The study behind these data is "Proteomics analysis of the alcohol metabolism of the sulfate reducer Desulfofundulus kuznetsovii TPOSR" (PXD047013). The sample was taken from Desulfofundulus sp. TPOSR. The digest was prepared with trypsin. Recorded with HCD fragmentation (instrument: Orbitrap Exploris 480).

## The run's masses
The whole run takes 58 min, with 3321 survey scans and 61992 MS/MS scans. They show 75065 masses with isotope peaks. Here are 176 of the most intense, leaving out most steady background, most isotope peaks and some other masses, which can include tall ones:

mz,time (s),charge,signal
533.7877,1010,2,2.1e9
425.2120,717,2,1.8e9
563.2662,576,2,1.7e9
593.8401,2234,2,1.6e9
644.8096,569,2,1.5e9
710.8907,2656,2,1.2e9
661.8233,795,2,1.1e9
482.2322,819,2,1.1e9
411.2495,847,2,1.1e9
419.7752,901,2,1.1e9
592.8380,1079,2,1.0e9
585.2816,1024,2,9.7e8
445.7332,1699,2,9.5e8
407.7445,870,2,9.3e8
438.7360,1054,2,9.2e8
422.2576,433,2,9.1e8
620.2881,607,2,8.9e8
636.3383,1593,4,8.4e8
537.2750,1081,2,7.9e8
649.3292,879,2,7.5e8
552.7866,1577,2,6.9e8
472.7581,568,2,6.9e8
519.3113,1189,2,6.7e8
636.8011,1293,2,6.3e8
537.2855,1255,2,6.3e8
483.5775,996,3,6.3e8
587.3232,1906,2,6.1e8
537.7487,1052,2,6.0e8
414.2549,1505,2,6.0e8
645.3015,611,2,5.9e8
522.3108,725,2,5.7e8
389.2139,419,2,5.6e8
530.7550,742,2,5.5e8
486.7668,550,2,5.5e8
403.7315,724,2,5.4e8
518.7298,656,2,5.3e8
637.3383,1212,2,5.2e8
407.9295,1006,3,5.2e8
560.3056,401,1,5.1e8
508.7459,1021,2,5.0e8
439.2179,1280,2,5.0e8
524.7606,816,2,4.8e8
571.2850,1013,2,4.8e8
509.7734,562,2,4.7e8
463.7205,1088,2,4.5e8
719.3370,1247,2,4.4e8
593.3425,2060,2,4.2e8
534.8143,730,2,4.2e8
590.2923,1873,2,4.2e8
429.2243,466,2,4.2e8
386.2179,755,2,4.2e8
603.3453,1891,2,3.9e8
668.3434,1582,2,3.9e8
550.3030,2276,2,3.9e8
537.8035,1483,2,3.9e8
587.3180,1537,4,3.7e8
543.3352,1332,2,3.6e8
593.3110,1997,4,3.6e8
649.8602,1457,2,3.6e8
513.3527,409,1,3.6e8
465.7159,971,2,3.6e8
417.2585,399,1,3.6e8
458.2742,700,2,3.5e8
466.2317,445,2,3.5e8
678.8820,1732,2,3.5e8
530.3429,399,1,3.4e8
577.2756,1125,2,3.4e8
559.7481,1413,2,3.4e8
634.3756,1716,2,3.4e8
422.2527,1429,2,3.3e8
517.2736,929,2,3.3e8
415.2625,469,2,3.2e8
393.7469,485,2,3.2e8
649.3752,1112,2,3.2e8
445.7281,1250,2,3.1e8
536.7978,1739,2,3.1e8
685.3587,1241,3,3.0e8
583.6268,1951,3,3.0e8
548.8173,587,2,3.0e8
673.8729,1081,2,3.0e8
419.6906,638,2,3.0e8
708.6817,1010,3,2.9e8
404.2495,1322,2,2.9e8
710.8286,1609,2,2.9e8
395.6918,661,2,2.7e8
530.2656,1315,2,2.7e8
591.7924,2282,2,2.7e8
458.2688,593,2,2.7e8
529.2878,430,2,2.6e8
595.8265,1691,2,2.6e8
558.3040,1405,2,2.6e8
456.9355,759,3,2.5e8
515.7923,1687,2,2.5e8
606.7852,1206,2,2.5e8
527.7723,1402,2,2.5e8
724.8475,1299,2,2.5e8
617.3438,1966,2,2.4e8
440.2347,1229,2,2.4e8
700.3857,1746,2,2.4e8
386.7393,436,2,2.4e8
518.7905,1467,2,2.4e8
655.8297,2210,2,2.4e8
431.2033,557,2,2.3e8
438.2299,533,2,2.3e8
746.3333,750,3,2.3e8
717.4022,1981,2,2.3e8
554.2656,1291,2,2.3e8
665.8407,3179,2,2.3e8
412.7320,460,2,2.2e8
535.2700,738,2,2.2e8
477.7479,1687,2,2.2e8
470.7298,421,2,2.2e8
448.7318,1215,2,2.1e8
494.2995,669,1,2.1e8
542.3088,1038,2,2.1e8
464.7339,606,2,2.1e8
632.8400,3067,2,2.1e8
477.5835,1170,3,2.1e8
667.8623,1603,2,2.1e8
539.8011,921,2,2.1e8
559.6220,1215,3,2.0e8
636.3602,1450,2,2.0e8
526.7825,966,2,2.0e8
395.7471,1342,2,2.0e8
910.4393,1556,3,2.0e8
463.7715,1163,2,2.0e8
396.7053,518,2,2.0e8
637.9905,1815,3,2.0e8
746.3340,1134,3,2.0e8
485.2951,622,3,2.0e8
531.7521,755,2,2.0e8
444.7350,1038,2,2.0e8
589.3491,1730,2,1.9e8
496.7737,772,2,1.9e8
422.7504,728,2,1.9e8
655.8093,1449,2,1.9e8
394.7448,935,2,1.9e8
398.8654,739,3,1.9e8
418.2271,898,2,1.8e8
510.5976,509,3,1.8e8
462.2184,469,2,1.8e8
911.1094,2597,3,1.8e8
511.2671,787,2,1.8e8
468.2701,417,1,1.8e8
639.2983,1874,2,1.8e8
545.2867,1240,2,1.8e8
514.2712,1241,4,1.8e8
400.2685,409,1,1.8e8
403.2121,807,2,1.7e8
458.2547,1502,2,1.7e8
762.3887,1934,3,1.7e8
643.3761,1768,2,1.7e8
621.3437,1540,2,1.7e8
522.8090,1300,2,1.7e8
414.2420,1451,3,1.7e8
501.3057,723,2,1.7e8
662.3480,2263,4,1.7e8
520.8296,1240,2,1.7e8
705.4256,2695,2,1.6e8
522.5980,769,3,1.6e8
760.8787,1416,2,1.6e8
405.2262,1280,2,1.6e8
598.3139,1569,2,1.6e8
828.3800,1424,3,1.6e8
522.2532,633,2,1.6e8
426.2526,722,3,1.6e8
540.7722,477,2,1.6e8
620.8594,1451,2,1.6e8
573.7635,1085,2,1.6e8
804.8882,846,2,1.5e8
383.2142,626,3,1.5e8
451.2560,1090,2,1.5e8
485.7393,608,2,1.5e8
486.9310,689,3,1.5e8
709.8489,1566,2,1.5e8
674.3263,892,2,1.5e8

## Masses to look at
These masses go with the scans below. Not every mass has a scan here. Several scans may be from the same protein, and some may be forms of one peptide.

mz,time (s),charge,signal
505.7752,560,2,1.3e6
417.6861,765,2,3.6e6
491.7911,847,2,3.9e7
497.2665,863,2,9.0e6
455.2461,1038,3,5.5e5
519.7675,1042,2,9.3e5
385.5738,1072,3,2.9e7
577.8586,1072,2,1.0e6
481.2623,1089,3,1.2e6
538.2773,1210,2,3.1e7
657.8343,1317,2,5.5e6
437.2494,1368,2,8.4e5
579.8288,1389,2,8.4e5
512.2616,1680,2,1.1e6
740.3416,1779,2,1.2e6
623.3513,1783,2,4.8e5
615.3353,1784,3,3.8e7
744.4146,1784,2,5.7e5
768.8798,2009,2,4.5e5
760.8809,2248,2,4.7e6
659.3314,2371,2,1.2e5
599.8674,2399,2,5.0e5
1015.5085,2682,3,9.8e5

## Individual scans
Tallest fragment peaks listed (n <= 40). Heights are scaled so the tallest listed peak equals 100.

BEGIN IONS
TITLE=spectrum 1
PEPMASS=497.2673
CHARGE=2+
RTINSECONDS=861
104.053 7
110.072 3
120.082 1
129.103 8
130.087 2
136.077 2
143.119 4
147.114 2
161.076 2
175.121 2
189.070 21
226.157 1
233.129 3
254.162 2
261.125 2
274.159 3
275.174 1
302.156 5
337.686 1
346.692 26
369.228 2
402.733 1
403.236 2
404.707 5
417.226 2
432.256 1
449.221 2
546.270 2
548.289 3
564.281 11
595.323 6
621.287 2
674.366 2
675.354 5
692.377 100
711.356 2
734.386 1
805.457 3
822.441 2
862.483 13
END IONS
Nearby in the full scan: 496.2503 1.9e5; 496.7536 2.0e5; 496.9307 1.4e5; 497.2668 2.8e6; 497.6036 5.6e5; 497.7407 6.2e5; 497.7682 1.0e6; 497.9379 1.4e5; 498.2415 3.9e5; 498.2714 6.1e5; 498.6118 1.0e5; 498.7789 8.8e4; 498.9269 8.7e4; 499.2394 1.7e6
Identified fragments: {"147.11": "y1 +K", "432.26": "y3 +RE", "595.32": "y4 +Y", "692.38": "y5 +P", "346.69": "y5^2+", "805.46": "y6 +I", "403.24": "y6^2+", "862.48": "y7 +G", "189.07": "b2 +MG", "302.16": "b3 +I", "129.10": "y1-H2O", "130.09": "y1-NH3", "674.37": "y5-H2O", "675.35": "y5-NH3", "337.69": "y5-H2O^2+", "161.08": "a2", "274.16": "a3", "233.13": "internal PY-CO", "261.13": "internal PY", "417.23": "internal PYR", "546.27": "internal PYRE", "104.05": "imm. M", "136.08": "imm. Y"}
Rank 1: MGIPYREK
Confidence: secure, 99%
Source protein: CopG family transcriptional regulator (GFC01_01735, A0A6N7IN29, Desulfofundulus thermobenzoicus)

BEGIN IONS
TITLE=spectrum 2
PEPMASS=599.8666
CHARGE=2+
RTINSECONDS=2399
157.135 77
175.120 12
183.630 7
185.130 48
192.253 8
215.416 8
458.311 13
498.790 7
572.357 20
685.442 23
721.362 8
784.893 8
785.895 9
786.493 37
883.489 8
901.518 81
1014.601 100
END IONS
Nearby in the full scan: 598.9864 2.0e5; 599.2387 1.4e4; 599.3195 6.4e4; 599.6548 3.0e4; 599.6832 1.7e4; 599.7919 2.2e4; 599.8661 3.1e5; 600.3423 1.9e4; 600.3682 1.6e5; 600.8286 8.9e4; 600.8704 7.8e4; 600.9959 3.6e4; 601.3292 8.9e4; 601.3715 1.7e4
Identified fragments: {"175.12": "y1 +R", "458.31": "y4 +GLI", "572.36": "y5 +N", "685.44": "y6 +L", "786.49": "y7 +T", "901.52": "y8 +D", "1014.60": "y9 +L", "185.13": "b2 +AI", "157.14": "a2"}
Rank 1: AILDTLNGLIR
Confidence: secure, 99%
Source protein: Uncharacterized 2Fe-2 and 4Fe-4S clusters-containing protein, contains DUF4445 domain (SAMN02745219_00701, A0A1M6CJC2, Desulfofundulus thermosubterraneus)

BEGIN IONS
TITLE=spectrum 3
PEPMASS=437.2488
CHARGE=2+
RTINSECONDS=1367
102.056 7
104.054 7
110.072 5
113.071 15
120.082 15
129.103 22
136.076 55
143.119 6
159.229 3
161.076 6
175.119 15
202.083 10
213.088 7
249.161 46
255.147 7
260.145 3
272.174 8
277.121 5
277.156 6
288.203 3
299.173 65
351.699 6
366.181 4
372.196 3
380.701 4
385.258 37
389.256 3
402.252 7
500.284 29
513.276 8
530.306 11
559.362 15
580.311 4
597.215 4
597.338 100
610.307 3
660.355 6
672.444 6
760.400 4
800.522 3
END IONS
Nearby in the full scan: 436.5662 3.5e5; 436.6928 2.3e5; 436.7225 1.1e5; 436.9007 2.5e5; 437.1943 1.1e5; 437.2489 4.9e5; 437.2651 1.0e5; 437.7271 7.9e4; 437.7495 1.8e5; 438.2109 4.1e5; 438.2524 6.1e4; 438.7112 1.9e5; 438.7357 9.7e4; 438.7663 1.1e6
Identified fragments: {"175.12": "y1 +R", "272.17": "y2 +P", "385.26": "y3 +L", "500.28": "y4 +D", "597.34": "y5 +P", "299.17": "y5^2+", "760.40": "y6 +Y", "380.70": "y6^2+", "277.16": "b2 +LY", "255.15": "y2-NH3", "580.31": "y5-NH3", "372.20": "y6-NH3^2+", "249.16": "a2", "213.09": "internal PD", "136.08": "imm. Y"}
Rank 1: LYPDLPR
Confidence: secure, 99%
Source protein: Uncharacterized 2Fe-2 and 4Fe-4S clusters-containing protein, contains DUF4445 domain (SAMN02745219_00701, A0A1M6CJC2, Desulfofundulus thermosubterraneus)

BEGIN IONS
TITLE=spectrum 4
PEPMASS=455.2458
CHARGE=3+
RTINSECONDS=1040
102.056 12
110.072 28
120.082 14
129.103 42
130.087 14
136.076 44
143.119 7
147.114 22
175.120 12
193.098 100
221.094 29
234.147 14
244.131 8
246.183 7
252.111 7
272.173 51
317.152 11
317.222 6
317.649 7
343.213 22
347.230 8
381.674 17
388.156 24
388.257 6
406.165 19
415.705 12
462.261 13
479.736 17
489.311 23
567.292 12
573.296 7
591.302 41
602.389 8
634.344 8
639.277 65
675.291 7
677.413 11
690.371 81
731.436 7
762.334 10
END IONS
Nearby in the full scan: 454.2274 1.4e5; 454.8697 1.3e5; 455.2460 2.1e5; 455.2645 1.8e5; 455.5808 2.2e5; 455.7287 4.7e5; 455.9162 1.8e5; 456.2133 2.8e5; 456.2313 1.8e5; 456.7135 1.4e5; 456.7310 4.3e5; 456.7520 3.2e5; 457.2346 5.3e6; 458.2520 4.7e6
Identified fragments: {"147.11": "y1 +K", "246.18": "y2 +V", "317.22": "y3 +A", "388.26": "y4 +A", "489.31": "y5 +T", "602.39": "y6 +I", "731.44": "y7 +E", "406.17": "b3 +HMH", "317.15": "b5^2+ +LN", "762.33": "b6 +E", "381.67": "b6^2+", "129.10": "y1-H2O", "130.09": "y1-NH3", "388.16": "b3-H2O", "479.74": "b8-H2O^2+", "244.13": "internal TAA", "102.06": "imm. E", "110.07": "imm. H"}
Rank 1: HMHLNEITAAVK
Confidence: secure, 99%
Source protein: Dihydroxy-acid dehydratase (ilvD, A0A1M6E5L9, Desulfofundulus thermosubterraneus)

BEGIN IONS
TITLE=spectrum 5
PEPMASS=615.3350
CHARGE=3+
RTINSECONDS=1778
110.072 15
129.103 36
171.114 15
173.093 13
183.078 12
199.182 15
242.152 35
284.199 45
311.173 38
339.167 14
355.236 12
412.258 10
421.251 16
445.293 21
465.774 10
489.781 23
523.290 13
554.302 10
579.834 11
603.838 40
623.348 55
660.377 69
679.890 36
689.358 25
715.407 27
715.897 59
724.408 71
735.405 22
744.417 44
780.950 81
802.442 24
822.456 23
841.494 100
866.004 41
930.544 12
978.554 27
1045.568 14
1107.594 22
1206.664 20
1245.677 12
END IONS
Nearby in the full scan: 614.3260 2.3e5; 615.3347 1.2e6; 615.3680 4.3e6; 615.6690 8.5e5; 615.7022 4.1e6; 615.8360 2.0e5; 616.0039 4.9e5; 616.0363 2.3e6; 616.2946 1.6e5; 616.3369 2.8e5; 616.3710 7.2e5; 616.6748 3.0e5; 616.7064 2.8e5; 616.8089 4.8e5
Identified fragments: {"689.36": "y6", "802.44": "y7 +I", "930.54": "y8 +K", "465.77": "y8^2+", "1045.57": "y9 +D", "523.29": "y9^2+", "579.83": "y10^2+ +L", "1245.68": "y11 +S", "623.35": "y11^2+", "679.89": "y12^2+ +I", "744.42": "y13^2+ +E", "822.46": "y15^2+ +GV", "735.41": "y13-H2O^2+", "183.08": "b2-H2O", "339.17": "b4-H2O", "173.09": "a2"}
Rank 1: EAGVEISLDKINEISAR
Confidence: secure, 99%
Source protein: Dihydroxy-acid dehydratase (ilvD, A0A1M6E5L9, Desulfofundulus thermosubterraneus)
Apparently also in the isolation window: LGIIQIVEHPALDAARK (3+, m/z 615.37): b2 171.11, b3 284.20, y4 445.29, y8 841.49, y9 978.55, y10 1107.59, y11 1206.66

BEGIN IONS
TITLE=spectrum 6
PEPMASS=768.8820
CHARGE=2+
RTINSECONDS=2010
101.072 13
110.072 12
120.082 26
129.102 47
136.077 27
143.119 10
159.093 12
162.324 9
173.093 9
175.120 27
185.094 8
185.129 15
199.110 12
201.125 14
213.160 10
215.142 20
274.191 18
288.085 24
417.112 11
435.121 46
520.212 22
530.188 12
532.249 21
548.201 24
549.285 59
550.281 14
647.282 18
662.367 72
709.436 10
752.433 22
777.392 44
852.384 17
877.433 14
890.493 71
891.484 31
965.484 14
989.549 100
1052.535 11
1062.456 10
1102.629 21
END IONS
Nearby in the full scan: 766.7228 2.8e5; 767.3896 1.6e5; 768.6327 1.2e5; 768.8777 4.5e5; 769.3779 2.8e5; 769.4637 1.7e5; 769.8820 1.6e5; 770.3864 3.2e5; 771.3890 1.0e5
Identified fragments: {"175.12": "y1 +R", "549.29": "y4 +PNY", "662.37": "y5 +I", "777.39": "y6 +D", "989.55": "y8 +VI", "1102.63": "y9 +I", "288.09": "b3 +DGD", "435.12": "b4 +M(ox)", "548.20": "b5 +I", "647.28": "b6 +V", "532.25": "y4-NH3", "417.11": "b4-H2O", "530.19": "b5-H2O", "520.21": "a5", "213.16": "internal IV", "136.08": "imm. Y"}
Rank 1: DGDM(ox)IVIDIPNYR
Confidence: probable, 90%
Source protein: Dihydroxy-acid dehydratase (ilvD, A0A1M6E5L9, Desulfofundulus thermosubterraneus)

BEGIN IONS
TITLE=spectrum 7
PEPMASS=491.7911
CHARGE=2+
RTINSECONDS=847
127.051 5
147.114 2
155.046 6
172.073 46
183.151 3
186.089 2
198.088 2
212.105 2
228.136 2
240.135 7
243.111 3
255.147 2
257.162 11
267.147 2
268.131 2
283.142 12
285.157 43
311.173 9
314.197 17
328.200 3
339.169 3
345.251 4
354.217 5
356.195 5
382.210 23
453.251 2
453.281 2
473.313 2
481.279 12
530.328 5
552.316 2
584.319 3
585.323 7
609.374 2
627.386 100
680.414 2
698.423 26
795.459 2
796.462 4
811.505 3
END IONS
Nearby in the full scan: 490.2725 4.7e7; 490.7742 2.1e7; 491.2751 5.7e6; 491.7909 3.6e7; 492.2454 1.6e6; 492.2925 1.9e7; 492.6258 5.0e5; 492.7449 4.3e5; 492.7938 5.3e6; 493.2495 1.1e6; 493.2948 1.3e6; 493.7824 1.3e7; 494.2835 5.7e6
Identified fragments: {"147.11": "y1 +K", "345.25": "y3 +VV", "473.31": "y5 +GA", "530.33": "y6 +G", "627.39": "y7 +P", "314.20": "y7^2+", "698.42": "y8 +A", "811.51": "y9 +L", "172.07": "b2 +GN", "285.16": "b3 +L", "356.20": "b4 +A", "453.25": "b5 +P", "155.05": "b2-NH3", "267.15": "b3-H2O", "268.13": "b3-NH3", "339.17": "b4-NH3", "257.16": "a3", "328.20": "a4", "186.09": "internal GGA", "212.11": "internal PGG", "228.14": "internal NL", "283.14": "internal APGG", "382.21": "internal PGGAV", "481.28": "internal PGGAVV"}
Rank 1: GNLAPGGAVVK
Confidence: secure, 99%
Source protein: Dihydroxy-acid dehydratase (ilvD, A0A1M6E5L9, Desulfofundulus thermosubterraneus)

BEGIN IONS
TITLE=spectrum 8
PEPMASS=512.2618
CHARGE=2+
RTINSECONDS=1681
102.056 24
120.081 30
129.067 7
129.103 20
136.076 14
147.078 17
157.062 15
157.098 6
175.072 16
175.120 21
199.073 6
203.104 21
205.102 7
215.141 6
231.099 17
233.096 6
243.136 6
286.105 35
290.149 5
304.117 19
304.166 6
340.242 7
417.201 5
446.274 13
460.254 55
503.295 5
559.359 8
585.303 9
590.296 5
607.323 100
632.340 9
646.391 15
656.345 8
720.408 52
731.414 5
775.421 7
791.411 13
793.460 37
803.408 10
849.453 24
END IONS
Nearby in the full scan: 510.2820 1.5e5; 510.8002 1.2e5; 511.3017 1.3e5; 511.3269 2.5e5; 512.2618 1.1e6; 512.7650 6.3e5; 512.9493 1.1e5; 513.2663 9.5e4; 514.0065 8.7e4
Identified fragments: {"175.12": "y1 +R", "290.15": "y2 +D", "460.25": "y4 +GL", "607.32": "y5 +F", "304.17": "y5^2+", "720.41": "y6 +L", "849.45": "y7 +E", "175.07": "b2 +SS", "304.12": "b3 +E", "417.20": "b4 +L", "590.30": "y5-NH3", "157.06": "b2-H2O", "286.11": "b3-H2O", "147.08": "a2", "215.14": "internal EL-CO", "243.14": "internal EL", "102.06": "imm. E", "120.08": "imm. F"}
Rank 1: SSELFGLDR
Confidence: secure, 99%
Source protein: PrkA AAA domain-containing protein (SAMN02745219_01292, A0A1M6EV85, Desulfofundulus thermosubterraneus)

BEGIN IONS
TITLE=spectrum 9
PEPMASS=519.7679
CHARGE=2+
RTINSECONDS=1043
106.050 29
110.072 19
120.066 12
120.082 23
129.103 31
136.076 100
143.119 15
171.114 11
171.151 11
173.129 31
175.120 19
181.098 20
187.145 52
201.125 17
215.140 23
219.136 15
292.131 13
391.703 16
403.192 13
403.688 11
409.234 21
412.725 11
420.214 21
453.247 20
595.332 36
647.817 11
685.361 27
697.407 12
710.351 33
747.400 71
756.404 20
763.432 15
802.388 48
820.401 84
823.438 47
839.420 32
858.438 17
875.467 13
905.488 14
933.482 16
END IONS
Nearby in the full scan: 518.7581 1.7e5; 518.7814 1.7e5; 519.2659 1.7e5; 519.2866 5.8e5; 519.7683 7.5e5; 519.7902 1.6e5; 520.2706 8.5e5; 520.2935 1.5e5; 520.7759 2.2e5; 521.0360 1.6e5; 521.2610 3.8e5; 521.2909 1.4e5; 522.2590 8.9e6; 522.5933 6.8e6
Identified fragments: {"106.05": "y1 +S", "219.14": "y2 +L", "747.40": "y7", "875.47": "y8 +Q", "292.13": "b2 +YQ", "820.40": "b7", "933.48": "b8 +L", "201.13": "y2-H2O", "858.44": "y8-NH3", "802.39": "b7-H2O", "905.49": "a8", "136.08": "imm. Y"}
Rank 1: YQGRDLSLS
Confidence: probable, 95%
Source protein: Dihydroxy-acid dehydratase (ilvD, A0A1M6E5L9, Desulfofundulus thermosubterraneus)

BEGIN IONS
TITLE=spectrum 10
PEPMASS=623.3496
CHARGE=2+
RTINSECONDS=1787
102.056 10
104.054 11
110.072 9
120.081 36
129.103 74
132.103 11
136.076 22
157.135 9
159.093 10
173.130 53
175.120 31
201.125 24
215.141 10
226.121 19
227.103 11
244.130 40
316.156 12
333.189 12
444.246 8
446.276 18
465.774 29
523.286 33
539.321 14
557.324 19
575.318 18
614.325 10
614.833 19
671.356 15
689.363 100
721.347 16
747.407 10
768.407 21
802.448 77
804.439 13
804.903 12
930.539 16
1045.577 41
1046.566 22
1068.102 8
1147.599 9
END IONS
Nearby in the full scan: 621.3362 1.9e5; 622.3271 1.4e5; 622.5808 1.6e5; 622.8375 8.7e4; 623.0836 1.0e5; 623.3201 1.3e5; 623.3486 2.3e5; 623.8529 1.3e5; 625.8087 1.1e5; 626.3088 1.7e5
Relative to scan 5, this peptide measures about 598.30 Da lighter. The two peak together, so the shorter may have broken off the longer in the ion source. Shared peaks include scan 5's y6, y7, y8, y8^2+, y9 and y9^2+.
Identified fragments: {"175.12": "y1 +R", "333.19": "y3 +SA", "446.28": "y4 +I", "575.32": "y5 +E", "689.36": "y6 +N", "802.45": "y7 +I", "930.54": "y8 +K", "465.77": "y8^2+", "1045.58": "y9 +D", "523.29": "y9^2+", "201.13": "b2 +SL", "316.16": "b3 +D", "444.25": "b4 +K", "557.32": "b5 +I", "671.36": "y6-H2O", "539.32": "b5-H2O", "173.13": "a2", "614.83": "p-NH3^2+", "244.13": "internal DK", "102.06": "imm. E"}
Rank 1: SLDKINEISAR
Confidence: secure, 99%
Source protein: Dihydroxy-acid dehydratase (ilvD, A0A1M6E5L9, Desulfofundulus thermosubterraneus)

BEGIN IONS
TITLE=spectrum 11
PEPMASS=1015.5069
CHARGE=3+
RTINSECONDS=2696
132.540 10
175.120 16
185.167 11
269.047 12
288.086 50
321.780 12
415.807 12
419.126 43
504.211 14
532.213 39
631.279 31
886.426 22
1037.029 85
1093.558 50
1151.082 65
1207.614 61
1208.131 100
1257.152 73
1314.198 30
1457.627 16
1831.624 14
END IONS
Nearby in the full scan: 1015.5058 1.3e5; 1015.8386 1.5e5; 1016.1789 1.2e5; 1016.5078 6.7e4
Identified fragments: {"175.12": "y1 +R", "886.43": "y7", "1037.03": "y17^2+", "1093.56": "y18^2+ +I", "1151.08": "y19^2+ +D", "1207.61": "y20^2+ +I", "1257.15": "y21^2+ +V", "288.09": "b3 +DGD", "419.13": "b4 +M", "532.21": "b5 +I", "631.28": "b6 +V"}
Rank 1: DGDMIVIDIPNYRLDVELSPEEIQDR
Confidence: probable, 90%
Source protein: Dihydroxy-acid dehydratase (ilvD, A0A1M6E5L9, Desulfofundulus thermosubterraneus)

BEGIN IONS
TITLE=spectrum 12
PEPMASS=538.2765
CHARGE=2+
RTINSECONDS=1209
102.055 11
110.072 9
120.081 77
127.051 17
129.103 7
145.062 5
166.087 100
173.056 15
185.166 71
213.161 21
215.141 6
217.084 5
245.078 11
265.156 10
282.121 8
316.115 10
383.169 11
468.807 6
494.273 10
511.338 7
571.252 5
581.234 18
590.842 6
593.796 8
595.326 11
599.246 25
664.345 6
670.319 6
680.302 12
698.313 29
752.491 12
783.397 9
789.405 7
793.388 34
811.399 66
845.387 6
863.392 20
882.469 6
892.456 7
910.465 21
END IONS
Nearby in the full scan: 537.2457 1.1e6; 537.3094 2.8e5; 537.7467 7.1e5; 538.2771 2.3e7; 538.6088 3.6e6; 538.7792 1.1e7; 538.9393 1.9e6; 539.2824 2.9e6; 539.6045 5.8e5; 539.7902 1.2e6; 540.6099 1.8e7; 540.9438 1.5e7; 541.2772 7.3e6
Identified fragments: {"166.09": "y1 +F", "265.16": "y2 +V", "863.39": "y8", "213.16": "b2 +LV", "494.27": "b5 +SGH", "595.33": "b6 +T", "811.40": "b8 +SE", "910.47": "b9 +V", "845.39": "y8-H2O", "664.35": "b7-H2O", "793.39": "b8-H2O", "892.46": "b9-H2O", "185.17": "a2", "882.47": "a9", "127.05": "internal SG-H2O", "145.06": "internal SG", "217.08": "internal SE", "282.12": "internal SGH", "383.17": "internal SGHT", "102.06": "imm. E", "110.07": "imm. H", "120.08": "imm. F"}
Rank 1: LVSGHTSEVF
Confidence: secure, 99%
Source protein: Fe-S oxidoreductase (SAMN02745219_03061, A0A1M6L5A7, Desulfofundulus thermosubterraneus)

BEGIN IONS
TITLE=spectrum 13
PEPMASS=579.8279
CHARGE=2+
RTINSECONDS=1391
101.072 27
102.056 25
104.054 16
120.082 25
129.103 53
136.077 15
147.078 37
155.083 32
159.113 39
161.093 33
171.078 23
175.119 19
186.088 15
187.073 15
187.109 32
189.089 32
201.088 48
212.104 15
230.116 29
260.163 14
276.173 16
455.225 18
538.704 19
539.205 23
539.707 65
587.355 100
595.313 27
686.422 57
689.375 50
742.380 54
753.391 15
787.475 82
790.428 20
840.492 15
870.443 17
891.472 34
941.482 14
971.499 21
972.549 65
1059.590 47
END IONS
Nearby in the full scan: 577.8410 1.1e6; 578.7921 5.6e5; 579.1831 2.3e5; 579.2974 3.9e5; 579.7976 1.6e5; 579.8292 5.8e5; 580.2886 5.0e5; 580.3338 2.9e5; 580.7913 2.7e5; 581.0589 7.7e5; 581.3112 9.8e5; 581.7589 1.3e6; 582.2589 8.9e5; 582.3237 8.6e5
Identified fragments: {"175.12": "y1 +R", "587.36": "y5", "686.42": "y6 +V", "787.48": "y7 +T", "972.55": "y9 +GQ", "1059.59": "y10 +S", "187.11": "b2 +VS", "455.23": "b5-H2O", "159.11": "a2", "101.07": "imm. Q", "102.06": "imm. E"}
Rank 1: VSGQTVGELIR
Confidence: probable, 90%
Source protein: Dihydroxy-acid dehydratase (ilvD, A0A1M6E5L9, Desulfofundulus thermosubterraneus)

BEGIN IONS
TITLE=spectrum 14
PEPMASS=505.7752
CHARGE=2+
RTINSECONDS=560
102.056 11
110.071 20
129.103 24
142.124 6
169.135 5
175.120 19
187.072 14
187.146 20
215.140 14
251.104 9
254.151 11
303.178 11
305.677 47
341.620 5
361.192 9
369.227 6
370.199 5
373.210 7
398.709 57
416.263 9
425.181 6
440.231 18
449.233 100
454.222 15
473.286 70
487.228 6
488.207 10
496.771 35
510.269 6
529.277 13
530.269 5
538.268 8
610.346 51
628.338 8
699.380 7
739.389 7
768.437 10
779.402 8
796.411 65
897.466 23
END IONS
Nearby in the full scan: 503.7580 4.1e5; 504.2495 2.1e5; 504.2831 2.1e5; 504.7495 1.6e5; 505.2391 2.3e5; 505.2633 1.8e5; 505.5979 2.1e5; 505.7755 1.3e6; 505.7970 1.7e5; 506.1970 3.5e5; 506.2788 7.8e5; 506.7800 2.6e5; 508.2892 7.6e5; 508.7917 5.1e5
Identified fragments: {"175.12": "y1 +R", "303.18": "y3 +AG", "416.26": "y4 +L", "473.29": "y5 +G", "610.35": "y6 +H", "305.68": "y6^2+", "739.39": "y7 +E", "370.20": "y7^2+", "796.41": "y8 +G", "398.71": "y8^2+", "897.47": "y9 +T", "449.23": "y9^2+", "215.14": "b2 +LT", "538.27": "b5 +GEH", "779.40": "b8 +GLA", "361.19": "y7-H2O^2+", "440.23": "y9-H2O^2+", "254.15": "b3-H2O", "187.15": "a2", "510.27": "a5", "496.77": "p-H2O^2+", "187.07": "internal GE", "425.18": "internal TGEH", "102.06": "imm. E", "110.07": "imm. H"}
Rank 1: LTGEHGLAGR
Confidence: secure, 99%
Source protein: Uncharacterized 2Fe-2 and 4Fe-4S clusters-containing protein, contains DUF4445 domain (SAMN02745219_00701, A0A1M6CJC2, Desulfofundulus thermosubterraneus)

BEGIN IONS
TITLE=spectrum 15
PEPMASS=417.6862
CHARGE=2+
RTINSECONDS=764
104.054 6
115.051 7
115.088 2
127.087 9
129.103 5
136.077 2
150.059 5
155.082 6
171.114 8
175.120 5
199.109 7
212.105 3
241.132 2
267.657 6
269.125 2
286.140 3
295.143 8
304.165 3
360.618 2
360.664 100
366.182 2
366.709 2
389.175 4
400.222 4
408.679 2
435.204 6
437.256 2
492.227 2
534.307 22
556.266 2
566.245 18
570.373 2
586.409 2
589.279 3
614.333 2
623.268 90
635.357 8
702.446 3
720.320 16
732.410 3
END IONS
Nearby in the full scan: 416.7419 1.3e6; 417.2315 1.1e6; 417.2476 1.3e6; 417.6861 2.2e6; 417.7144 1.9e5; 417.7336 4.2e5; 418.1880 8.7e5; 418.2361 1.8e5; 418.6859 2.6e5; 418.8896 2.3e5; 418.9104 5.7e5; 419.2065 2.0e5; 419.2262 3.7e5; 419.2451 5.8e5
Identified fragments: {"150.06": "y1 +M", "435.20": "y3 +RE", "566.25": "y4 +M", "623.27": "y5 +G", "720.32": "y6 +P", "360.66": "y6^2+", "389.18": "y7^2+ +G", "115.05": "b2 +GG", "212.11": "b3 +P", "269.13": "b4 +G", "556.27": "b6 +MR", "241.13": "a4", "408.68": "p-H2O^2+", "127.09": "internal GP-CO", "155.08": "internal GP", "104.05": "imm. M"}
Rank 1: GGPGMREM
Confidence: secure, 99%
Source protein: Dihydroxy-acid dehydratase (ilvD, A0A1M6E5L9, Desulfofundulus thermosubterraneus)

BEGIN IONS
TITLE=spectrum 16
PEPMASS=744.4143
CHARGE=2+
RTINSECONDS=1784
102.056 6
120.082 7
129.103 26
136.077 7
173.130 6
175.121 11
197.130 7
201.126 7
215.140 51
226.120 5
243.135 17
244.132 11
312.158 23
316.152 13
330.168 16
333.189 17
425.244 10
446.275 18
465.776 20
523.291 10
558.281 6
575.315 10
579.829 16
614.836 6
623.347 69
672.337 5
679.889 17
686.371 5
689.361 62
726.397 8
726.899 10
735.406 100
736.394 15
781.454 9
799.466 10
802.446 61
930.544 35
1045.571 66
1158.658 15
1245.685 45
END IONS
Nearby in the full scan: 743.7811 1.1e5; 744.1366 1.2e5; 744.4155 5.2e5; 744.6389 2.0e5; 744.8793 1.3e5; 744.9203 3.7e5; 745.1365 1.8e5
Against scan 10, this peptide measures about 242.13 Da heavier. The two peak together, so the shorter may have broken off the longer in the ion source. Recurring here: scan 10's y4, y5, y6, y7, y8, y8^2+, y9 and y9^2+. Shifted by that mass: that scan's b3 to 558.28 (b5 here), b4 to 686.37 (b6 here), b5 to 799.47 (b7 here).
Identified fragments: {"175.12": "y1 +R", "333.19": "y3 +SA", "446.28": "y4 +I", "575.32": "y5 +E", "689.36": "y6 +N", "802.45": "y7 +I", "930.54": "y8 +K", "465.78": "y8^2+", "1045.57": "y9 +D", "523.29": "y9^2+", "1158.66": "y10 +L", "579.83": "y10^2+", "1245.69": "y11 +S", "623.35": "y11^2+", "679.89": "y12^2+ +I", "243.14": "b2 +EI", "330.17": "b3 +S", "558.28": "b5 +LD", "686.37": "b6 +K", "799.47": "b7 +I", "672.34": "y6-NH3", "614.84": "y11-NH3^2+", "312.16": "b3-H2O", "425.24": "b4-H2O", "781.45": "b7-H2O", "102.06": "a1", "215.14": "a2", "735.41": "p-H2O^2+", "173.13": "internal IS-CO", "201.13": "internal IS", "244.13": "internal DK", "316.15": "internal SLD"}
Rank 1: EISLDKINEISAR
Confidence: secure, 99%
Source protein: Dihydroxy-acid dehydratase (ilvD, A0A1M6E5L9, Desulfofundulus thermosubterraneus)

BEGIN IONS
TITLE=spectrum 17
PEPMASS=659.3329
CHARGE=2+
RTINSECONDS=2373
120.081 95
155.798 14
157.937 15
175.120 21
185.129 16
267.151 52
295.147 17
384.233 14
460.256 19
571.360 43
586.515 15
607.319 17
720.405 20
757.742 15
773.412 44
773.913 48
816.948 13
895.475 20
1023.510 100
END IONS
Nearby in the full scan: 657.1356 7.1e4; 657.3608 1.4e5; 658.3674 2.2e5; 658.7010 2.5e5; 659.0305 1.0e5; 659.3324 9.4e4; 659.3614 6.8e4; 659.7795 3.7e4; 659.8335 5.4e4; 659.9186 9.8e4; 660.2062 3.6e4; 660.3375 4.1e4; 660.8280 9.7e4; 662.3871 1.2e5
Against scan 8, the neutral mass is about 294.14 Da heavier. The peaks in common include that scan's y1, y4, y5 and y6.
Identified fragments: {"175.12": "y1 +R", "460.26": "y4 +GLD", "607.32": "y5 +F", "720.41": "y6 +L", "1023.51": "y9 +SSE", "295.15": "b2 +FF", "267.15": "a2", "120.08": "imm. F"}
Rank 1: FFSSELFGLDR
Confidence: secure, 99%
Source protein: PrkA AAA domain-containing protein (SAMN02745219_01292, A0A1M6EV85, Desulfofundulus thermosubterraneus)

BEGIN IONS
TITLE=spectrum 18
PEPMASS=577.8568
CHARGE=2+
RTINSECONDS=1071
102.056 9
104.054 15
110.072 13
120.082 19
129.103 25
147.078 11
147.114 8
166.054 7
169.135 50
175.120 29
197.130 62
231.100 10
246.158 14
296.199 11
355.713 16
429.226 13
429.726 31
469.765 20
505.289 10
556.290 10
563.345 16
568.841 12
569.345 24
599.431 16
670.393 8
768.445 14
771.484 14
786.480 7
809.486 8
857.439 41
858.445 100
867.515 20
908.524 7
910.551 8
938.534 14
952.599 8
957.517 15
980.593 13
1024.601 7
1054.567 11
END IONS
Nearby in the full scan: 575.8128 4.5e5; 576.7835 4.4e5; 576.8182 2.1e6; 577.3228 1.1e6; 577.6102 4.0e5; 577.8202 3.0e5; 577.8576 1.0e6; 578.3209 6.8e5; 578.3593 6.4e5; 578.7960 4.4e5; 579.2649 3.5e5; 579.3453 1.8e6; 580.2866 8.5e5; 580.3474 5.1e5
Identified fragments: {"175.12": "y1 +R", "599.43": "y5", "771.48": "y7 +GD", "556.29": "b5", "768.45": "b7 +VI", "867.52": "b8 +V", "980.59": "b9 +I", "910.55": "y8-NH3", "1024.60": "y9-NH3", "952.60": "a9", "569.35": "p-NH3^2+"}
Rank 1: INRGDVIVIR
Confidence: secure, 99%
Source protein: Dihydroxy-acid dehydratase (ilvD, A0A1M6E5L9, Desulfofundulus thermosubterraneus)

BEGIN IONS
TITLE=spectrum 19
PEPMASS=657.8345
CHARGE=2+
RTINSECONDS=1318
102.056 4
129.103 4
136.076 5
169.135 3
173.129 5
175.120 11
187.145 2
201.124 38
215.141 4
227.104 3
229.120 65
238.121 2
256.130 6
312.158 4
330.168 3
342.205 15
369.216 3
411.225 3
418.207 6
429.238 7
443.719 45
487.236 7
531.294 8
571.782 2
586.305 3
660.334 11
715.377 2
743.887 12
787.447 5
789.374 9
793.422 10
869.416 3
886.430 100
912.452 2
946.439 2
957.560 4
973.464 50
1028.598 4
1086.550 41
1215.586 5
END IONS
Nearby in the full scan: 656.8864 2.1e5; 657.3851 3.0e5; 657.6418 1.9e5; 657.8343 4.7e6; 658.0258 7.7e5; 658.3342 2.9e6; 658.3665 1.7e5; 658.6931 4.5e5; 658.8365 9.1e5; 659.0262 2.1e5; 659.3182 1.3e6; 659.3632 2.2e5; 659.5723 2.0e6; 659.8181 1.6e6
Identified fragments: {"175.12": "y1 +R", "418.21": "y3 +QD", "531.29": "y4 +I", "660.33": "y5 +E", "789.37": "y6 +E", "886.43": "y7 +P", "443.72": "y7^2+", "973.46": "y8 +S", "487.24": "y8^2+", "1086.55": "y9 +L", "1215.59": "y10 +E", "229.12": "b2 +VE", "342.21": "b3 +L", "429.24": "b4 +S", "411.23": "b4-H2O", "201.12": "a2", "227.10": "internal PE", "312.16": "internal ELS-H2O", "330.17": "internal ELS", "102.06": "imm. E"}
Rank 1: VELSPEEIQDR
Confidence: secure, 99%
Source protein: Dihydroxy-acid dehydratase (ilvD, A0A1M6E5L9, Desulfofundulus thermosubterraneus)

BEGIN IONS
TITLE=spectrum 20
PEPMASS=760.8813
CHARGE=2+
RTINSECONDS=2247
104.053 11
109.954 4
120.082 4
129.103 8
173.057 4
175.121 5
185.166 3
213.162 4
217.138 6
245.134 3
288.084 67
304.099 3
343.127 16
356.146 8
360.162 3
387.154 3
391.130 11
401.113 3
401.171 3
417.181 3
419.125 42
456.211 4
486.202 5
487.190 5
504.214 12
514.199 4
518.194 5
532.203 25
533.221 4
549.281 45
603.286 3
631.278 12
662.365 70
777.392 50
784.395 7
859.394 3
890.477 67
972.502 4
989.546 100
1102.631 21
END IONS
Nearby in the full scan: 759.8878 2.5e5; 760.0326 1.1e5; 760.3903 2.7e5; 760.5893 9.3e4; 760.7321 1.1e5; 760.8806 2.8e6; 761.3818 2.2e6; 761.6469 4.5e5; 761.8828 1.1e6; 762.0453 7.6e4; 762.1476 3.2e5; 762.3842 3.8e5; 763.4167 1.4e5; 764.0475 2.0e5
Compared with scan 6, the neutral mass is about 16.00 Da lighter. The peaks in common include scan 6's b3, y1, y4, y5, y6, y8 and y9. Moved by the same mass: that scan's b4 to 419.13, b6 to 631.28.
Identified fragments: {"175.12": "y1 +R", "549.28": "y4 +PNY", "662.37": "y5 +I", "777.39": "y6 +D", "890.48": "y7 +I", "989.55": "y8 +V", "1102.63": "y9 +I", "173.06": "b2 +DG", "288.08": "b3 +D", "419.13": "b4 +M", "631.28": "b6 +IV", "859.39": "b8 +ID", "401.11": "b4-H2O", "514.20": "b5-H2O", "391.13": "a4", "603.29": "a6", "185.17": "internal IV-CO", "213.16": "internal IV", "217.14": "internal MI-CO", "245.13": "internal MI", "304.10": "internal GDM", "360.16": "internal DMI", "417.18": "internal GDMI", "104.05": "imm. M"}
Rank 1: DGDMIVIDIPNYR
Confidence: secure, 99%
Source protein: Dihydroxy-acid dehydratase (ilvD, A0A1M6E5L9, Desulfofundulus thermosubterraneus)

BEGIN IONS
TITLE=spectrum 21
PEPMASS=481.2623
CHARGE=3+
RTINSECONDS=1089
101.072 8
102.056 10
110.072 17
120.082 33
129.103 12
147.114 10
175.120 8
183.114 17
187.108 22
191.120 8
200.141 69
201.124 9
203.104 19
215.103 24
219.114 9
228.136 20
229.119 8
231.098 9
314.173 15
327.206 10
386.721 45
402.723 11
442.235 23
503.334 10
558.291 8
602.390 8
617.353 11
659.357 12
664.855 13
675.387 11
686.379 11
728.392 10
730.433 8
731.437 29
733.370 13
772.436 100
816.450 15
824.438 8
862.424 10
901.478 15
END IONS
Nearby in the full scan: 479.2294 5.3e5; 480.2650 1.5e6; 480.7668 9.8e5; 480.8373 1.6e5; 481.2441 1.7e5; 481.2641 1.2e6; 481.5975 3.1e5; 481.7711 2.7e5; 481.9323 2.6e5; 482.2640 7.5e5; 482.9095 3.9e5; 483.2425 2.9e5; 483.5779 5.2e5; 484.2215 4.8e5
Identified fragments: {"175.12": "y1 +R", "503.33": "y4 +TVK", "675.39": "y6 +GD", "772.44": "y7 +P", "386.72": "y7^2+", "901.48": "y8 +E", "558.29": "y10^2+ +DV", "228.14": "b2 +NL", "327.21": "b3 +V", "442.24": "b4 +D", "200.14": "a2", "183.11": "internal TV-H2O", "187.11": "internal VD-CO", "201.12": "internal TV", "215.10": "internal VD", "229.12": "internal VE", "314.17": "internal VDV", "102.06": "imm. E"}
Rank 1: NLVDVEPGDTVKR
Confidence: secure, 99%
Source protein: Uncharacterized 2Fe-2 and 4Fe-4S clusters-containing protein, contains DUF4445 domain (SAMN02745219_00701, A0A1M6CJC2, Desulfofundulus thermosubterraneus)

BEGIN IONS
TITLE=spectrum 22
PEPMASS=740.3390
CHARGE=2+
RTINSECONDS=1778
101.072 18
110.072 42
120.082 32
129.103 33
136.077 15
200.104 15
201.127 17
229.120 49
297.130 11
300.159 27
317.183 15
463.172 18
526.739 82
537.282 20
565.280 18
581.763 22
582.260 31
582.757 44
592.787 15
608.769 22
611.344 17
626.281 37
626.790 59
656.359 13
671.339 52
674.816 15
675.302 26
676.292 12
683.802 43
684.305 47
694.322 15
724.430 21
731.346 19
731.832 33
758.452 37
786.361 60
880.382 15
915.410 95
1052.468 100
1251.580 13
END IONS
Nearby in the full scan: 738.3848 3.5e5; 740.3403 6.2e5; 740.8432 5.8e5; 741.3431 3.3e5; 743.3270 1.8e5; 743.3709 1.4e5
Identified fragments: {"297.13": "y2 +FM", "671.34": "y5 +AFR", "786.36": "y6 +D", "915.41": "y7 +E", "1052.47": "y8 +H", "526.74": "y8^2+", "1251.58": "y10 +AQ", "626.28": "y10^2+", "683.80": "y11^2+ +D", "229.12": "b2 +ID", "300.16": "b3 +A", "565.28": "b5 +QH", "694.32": "b6 +E", "880.38": "b8 +DA", "581.76": "y9-H2O^2+", "582.26": "y9-NH3^2+", "201.13": "a2", "537.28": "a5", "731.35": "p-H2O^2+", "731.83": "p-NH3^2+", "200.10": "internal AQ", "101.07": "imm. Q", "110.07": "imm. H", "120.08": "imm. F", "582.76": "y9-NH3^2+ iso1", "684.31": "y11^2+ iso1"}
Rank 1: IDAQHEDAFRFM
Confidence: probable, 90%
Source protein: UPF0237 protein SAMN02745219_00113 (SAMN02745219_00113, A0A1M6AEG9, Desulfofundulus thermosubterraneus)

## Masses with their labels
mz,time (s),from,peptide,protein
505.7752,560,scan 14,LTGEHGLAGR,"Uncharacterized 2Fe-2 and 4Fe-4S clusters-containing protein, contains DUF4445 domain (A0A1M6CJC2)"
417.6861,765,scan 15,GGPGMREM,ilvD
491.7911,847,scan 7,GNLAPGGAVVK,ilvD
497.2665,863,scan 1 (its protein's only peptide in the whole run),MGIPYREK,CopG family transcriptional regulator (A0A6N7IN29) (rests on one peptide)
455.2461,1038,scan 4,HMHLNEITAAVK,ilvD
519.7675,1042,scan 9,YQGRDLSLS,ilvD
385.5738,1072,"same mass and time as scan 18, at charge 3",INRGDVIVIR,ilvD
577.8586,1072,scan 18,INRGDVIVIR,ilvD
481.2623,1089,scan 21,NLVDVEPGDTVKR,"Uncharacterized 2Fe-2 and 4Fe-4S clusters-containing protein, contains DUF4445 domain (A0A1M6CJC2)"
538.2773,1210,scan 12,LVSGHTSEVF,Fe-S oxidoreductase (A0A1M6L5A7)
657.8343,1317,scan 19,VELSPEEIQDR,ilvD
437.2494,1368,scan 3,LYPDLPR,"Uncharacterized 2Fe-2 and 4Fe-4S clusters-containing protein, contains DUF4445 domain (A0A1M6CJC2)"
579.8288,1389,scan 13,VSGQTVGELIR,ilvD
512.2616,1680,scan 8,SSELFGLDR,PrkA AAA domain-containing protein (A0A1M6EV85)
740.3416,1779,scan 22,IDAQHEDAFRFM,UPF0237 protein SAMN02745219_00113 (A0A1M6AEG9)
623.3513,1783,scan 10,SLDKINEISAR,ilvD
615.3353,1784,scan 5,EAGVEISLDKINEISAR,ilvD
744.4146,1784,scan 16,EISLDKINEISAR,ilvD
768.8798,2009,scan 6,DGDM(ox)IVIDIPNYR,ilvD
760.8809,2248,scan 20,DGDMIVIDIPNYR,ilvD
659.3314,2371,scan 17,FFSSELFGLDR,PrkA AAA domain-containing protein (A0A1M6EV85)
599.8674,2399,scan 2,AILDTLNGLIR,"Uncharacterized 2Fe-2 and 4Fe-4S clusters-containing protein, contains DUF4445 domain (A0A1M6CJC2)"
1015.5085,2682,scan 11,DGDMIVIDIPNYRLDVELSPEEIQDR,ilvD

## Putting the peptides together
- Scans 2, 3, 14 and 21: 4 peptides of Uncharacterized 2Fe-2 and 4Fe-4S clusters-containing protein, contains DUF4445 domain (SAMN02745219_00701, A0A1M6CJC2, Desulfofundulus thermosubterraneus). These scans cover residues 119-131, 192-202, 204-213 and 472-478 of its 556 residues.
- Scans 4, 5, 6, 7, 9, 10, 11, 13, 15, 16, 18, 19 and 20: 12 peptides of Dihydroxy-acid dehydratase (ilvD, A0A1M6E5L9, Desulfofundulus thermosubterraneus). These scans cover residues 47-58, 150-158, 280-296, 340-350, 378-388, 421-430, 436-443 and 494-519 of its 552 residues.
- Scans 8 and 17: 2 peptides of PrkA AAA domain-containing protein (SAMN02745219_01292, A0A1M6EV85, Desulfofundulus thermosubterraneus). These scans cover residues 64-74 of its 288 residues.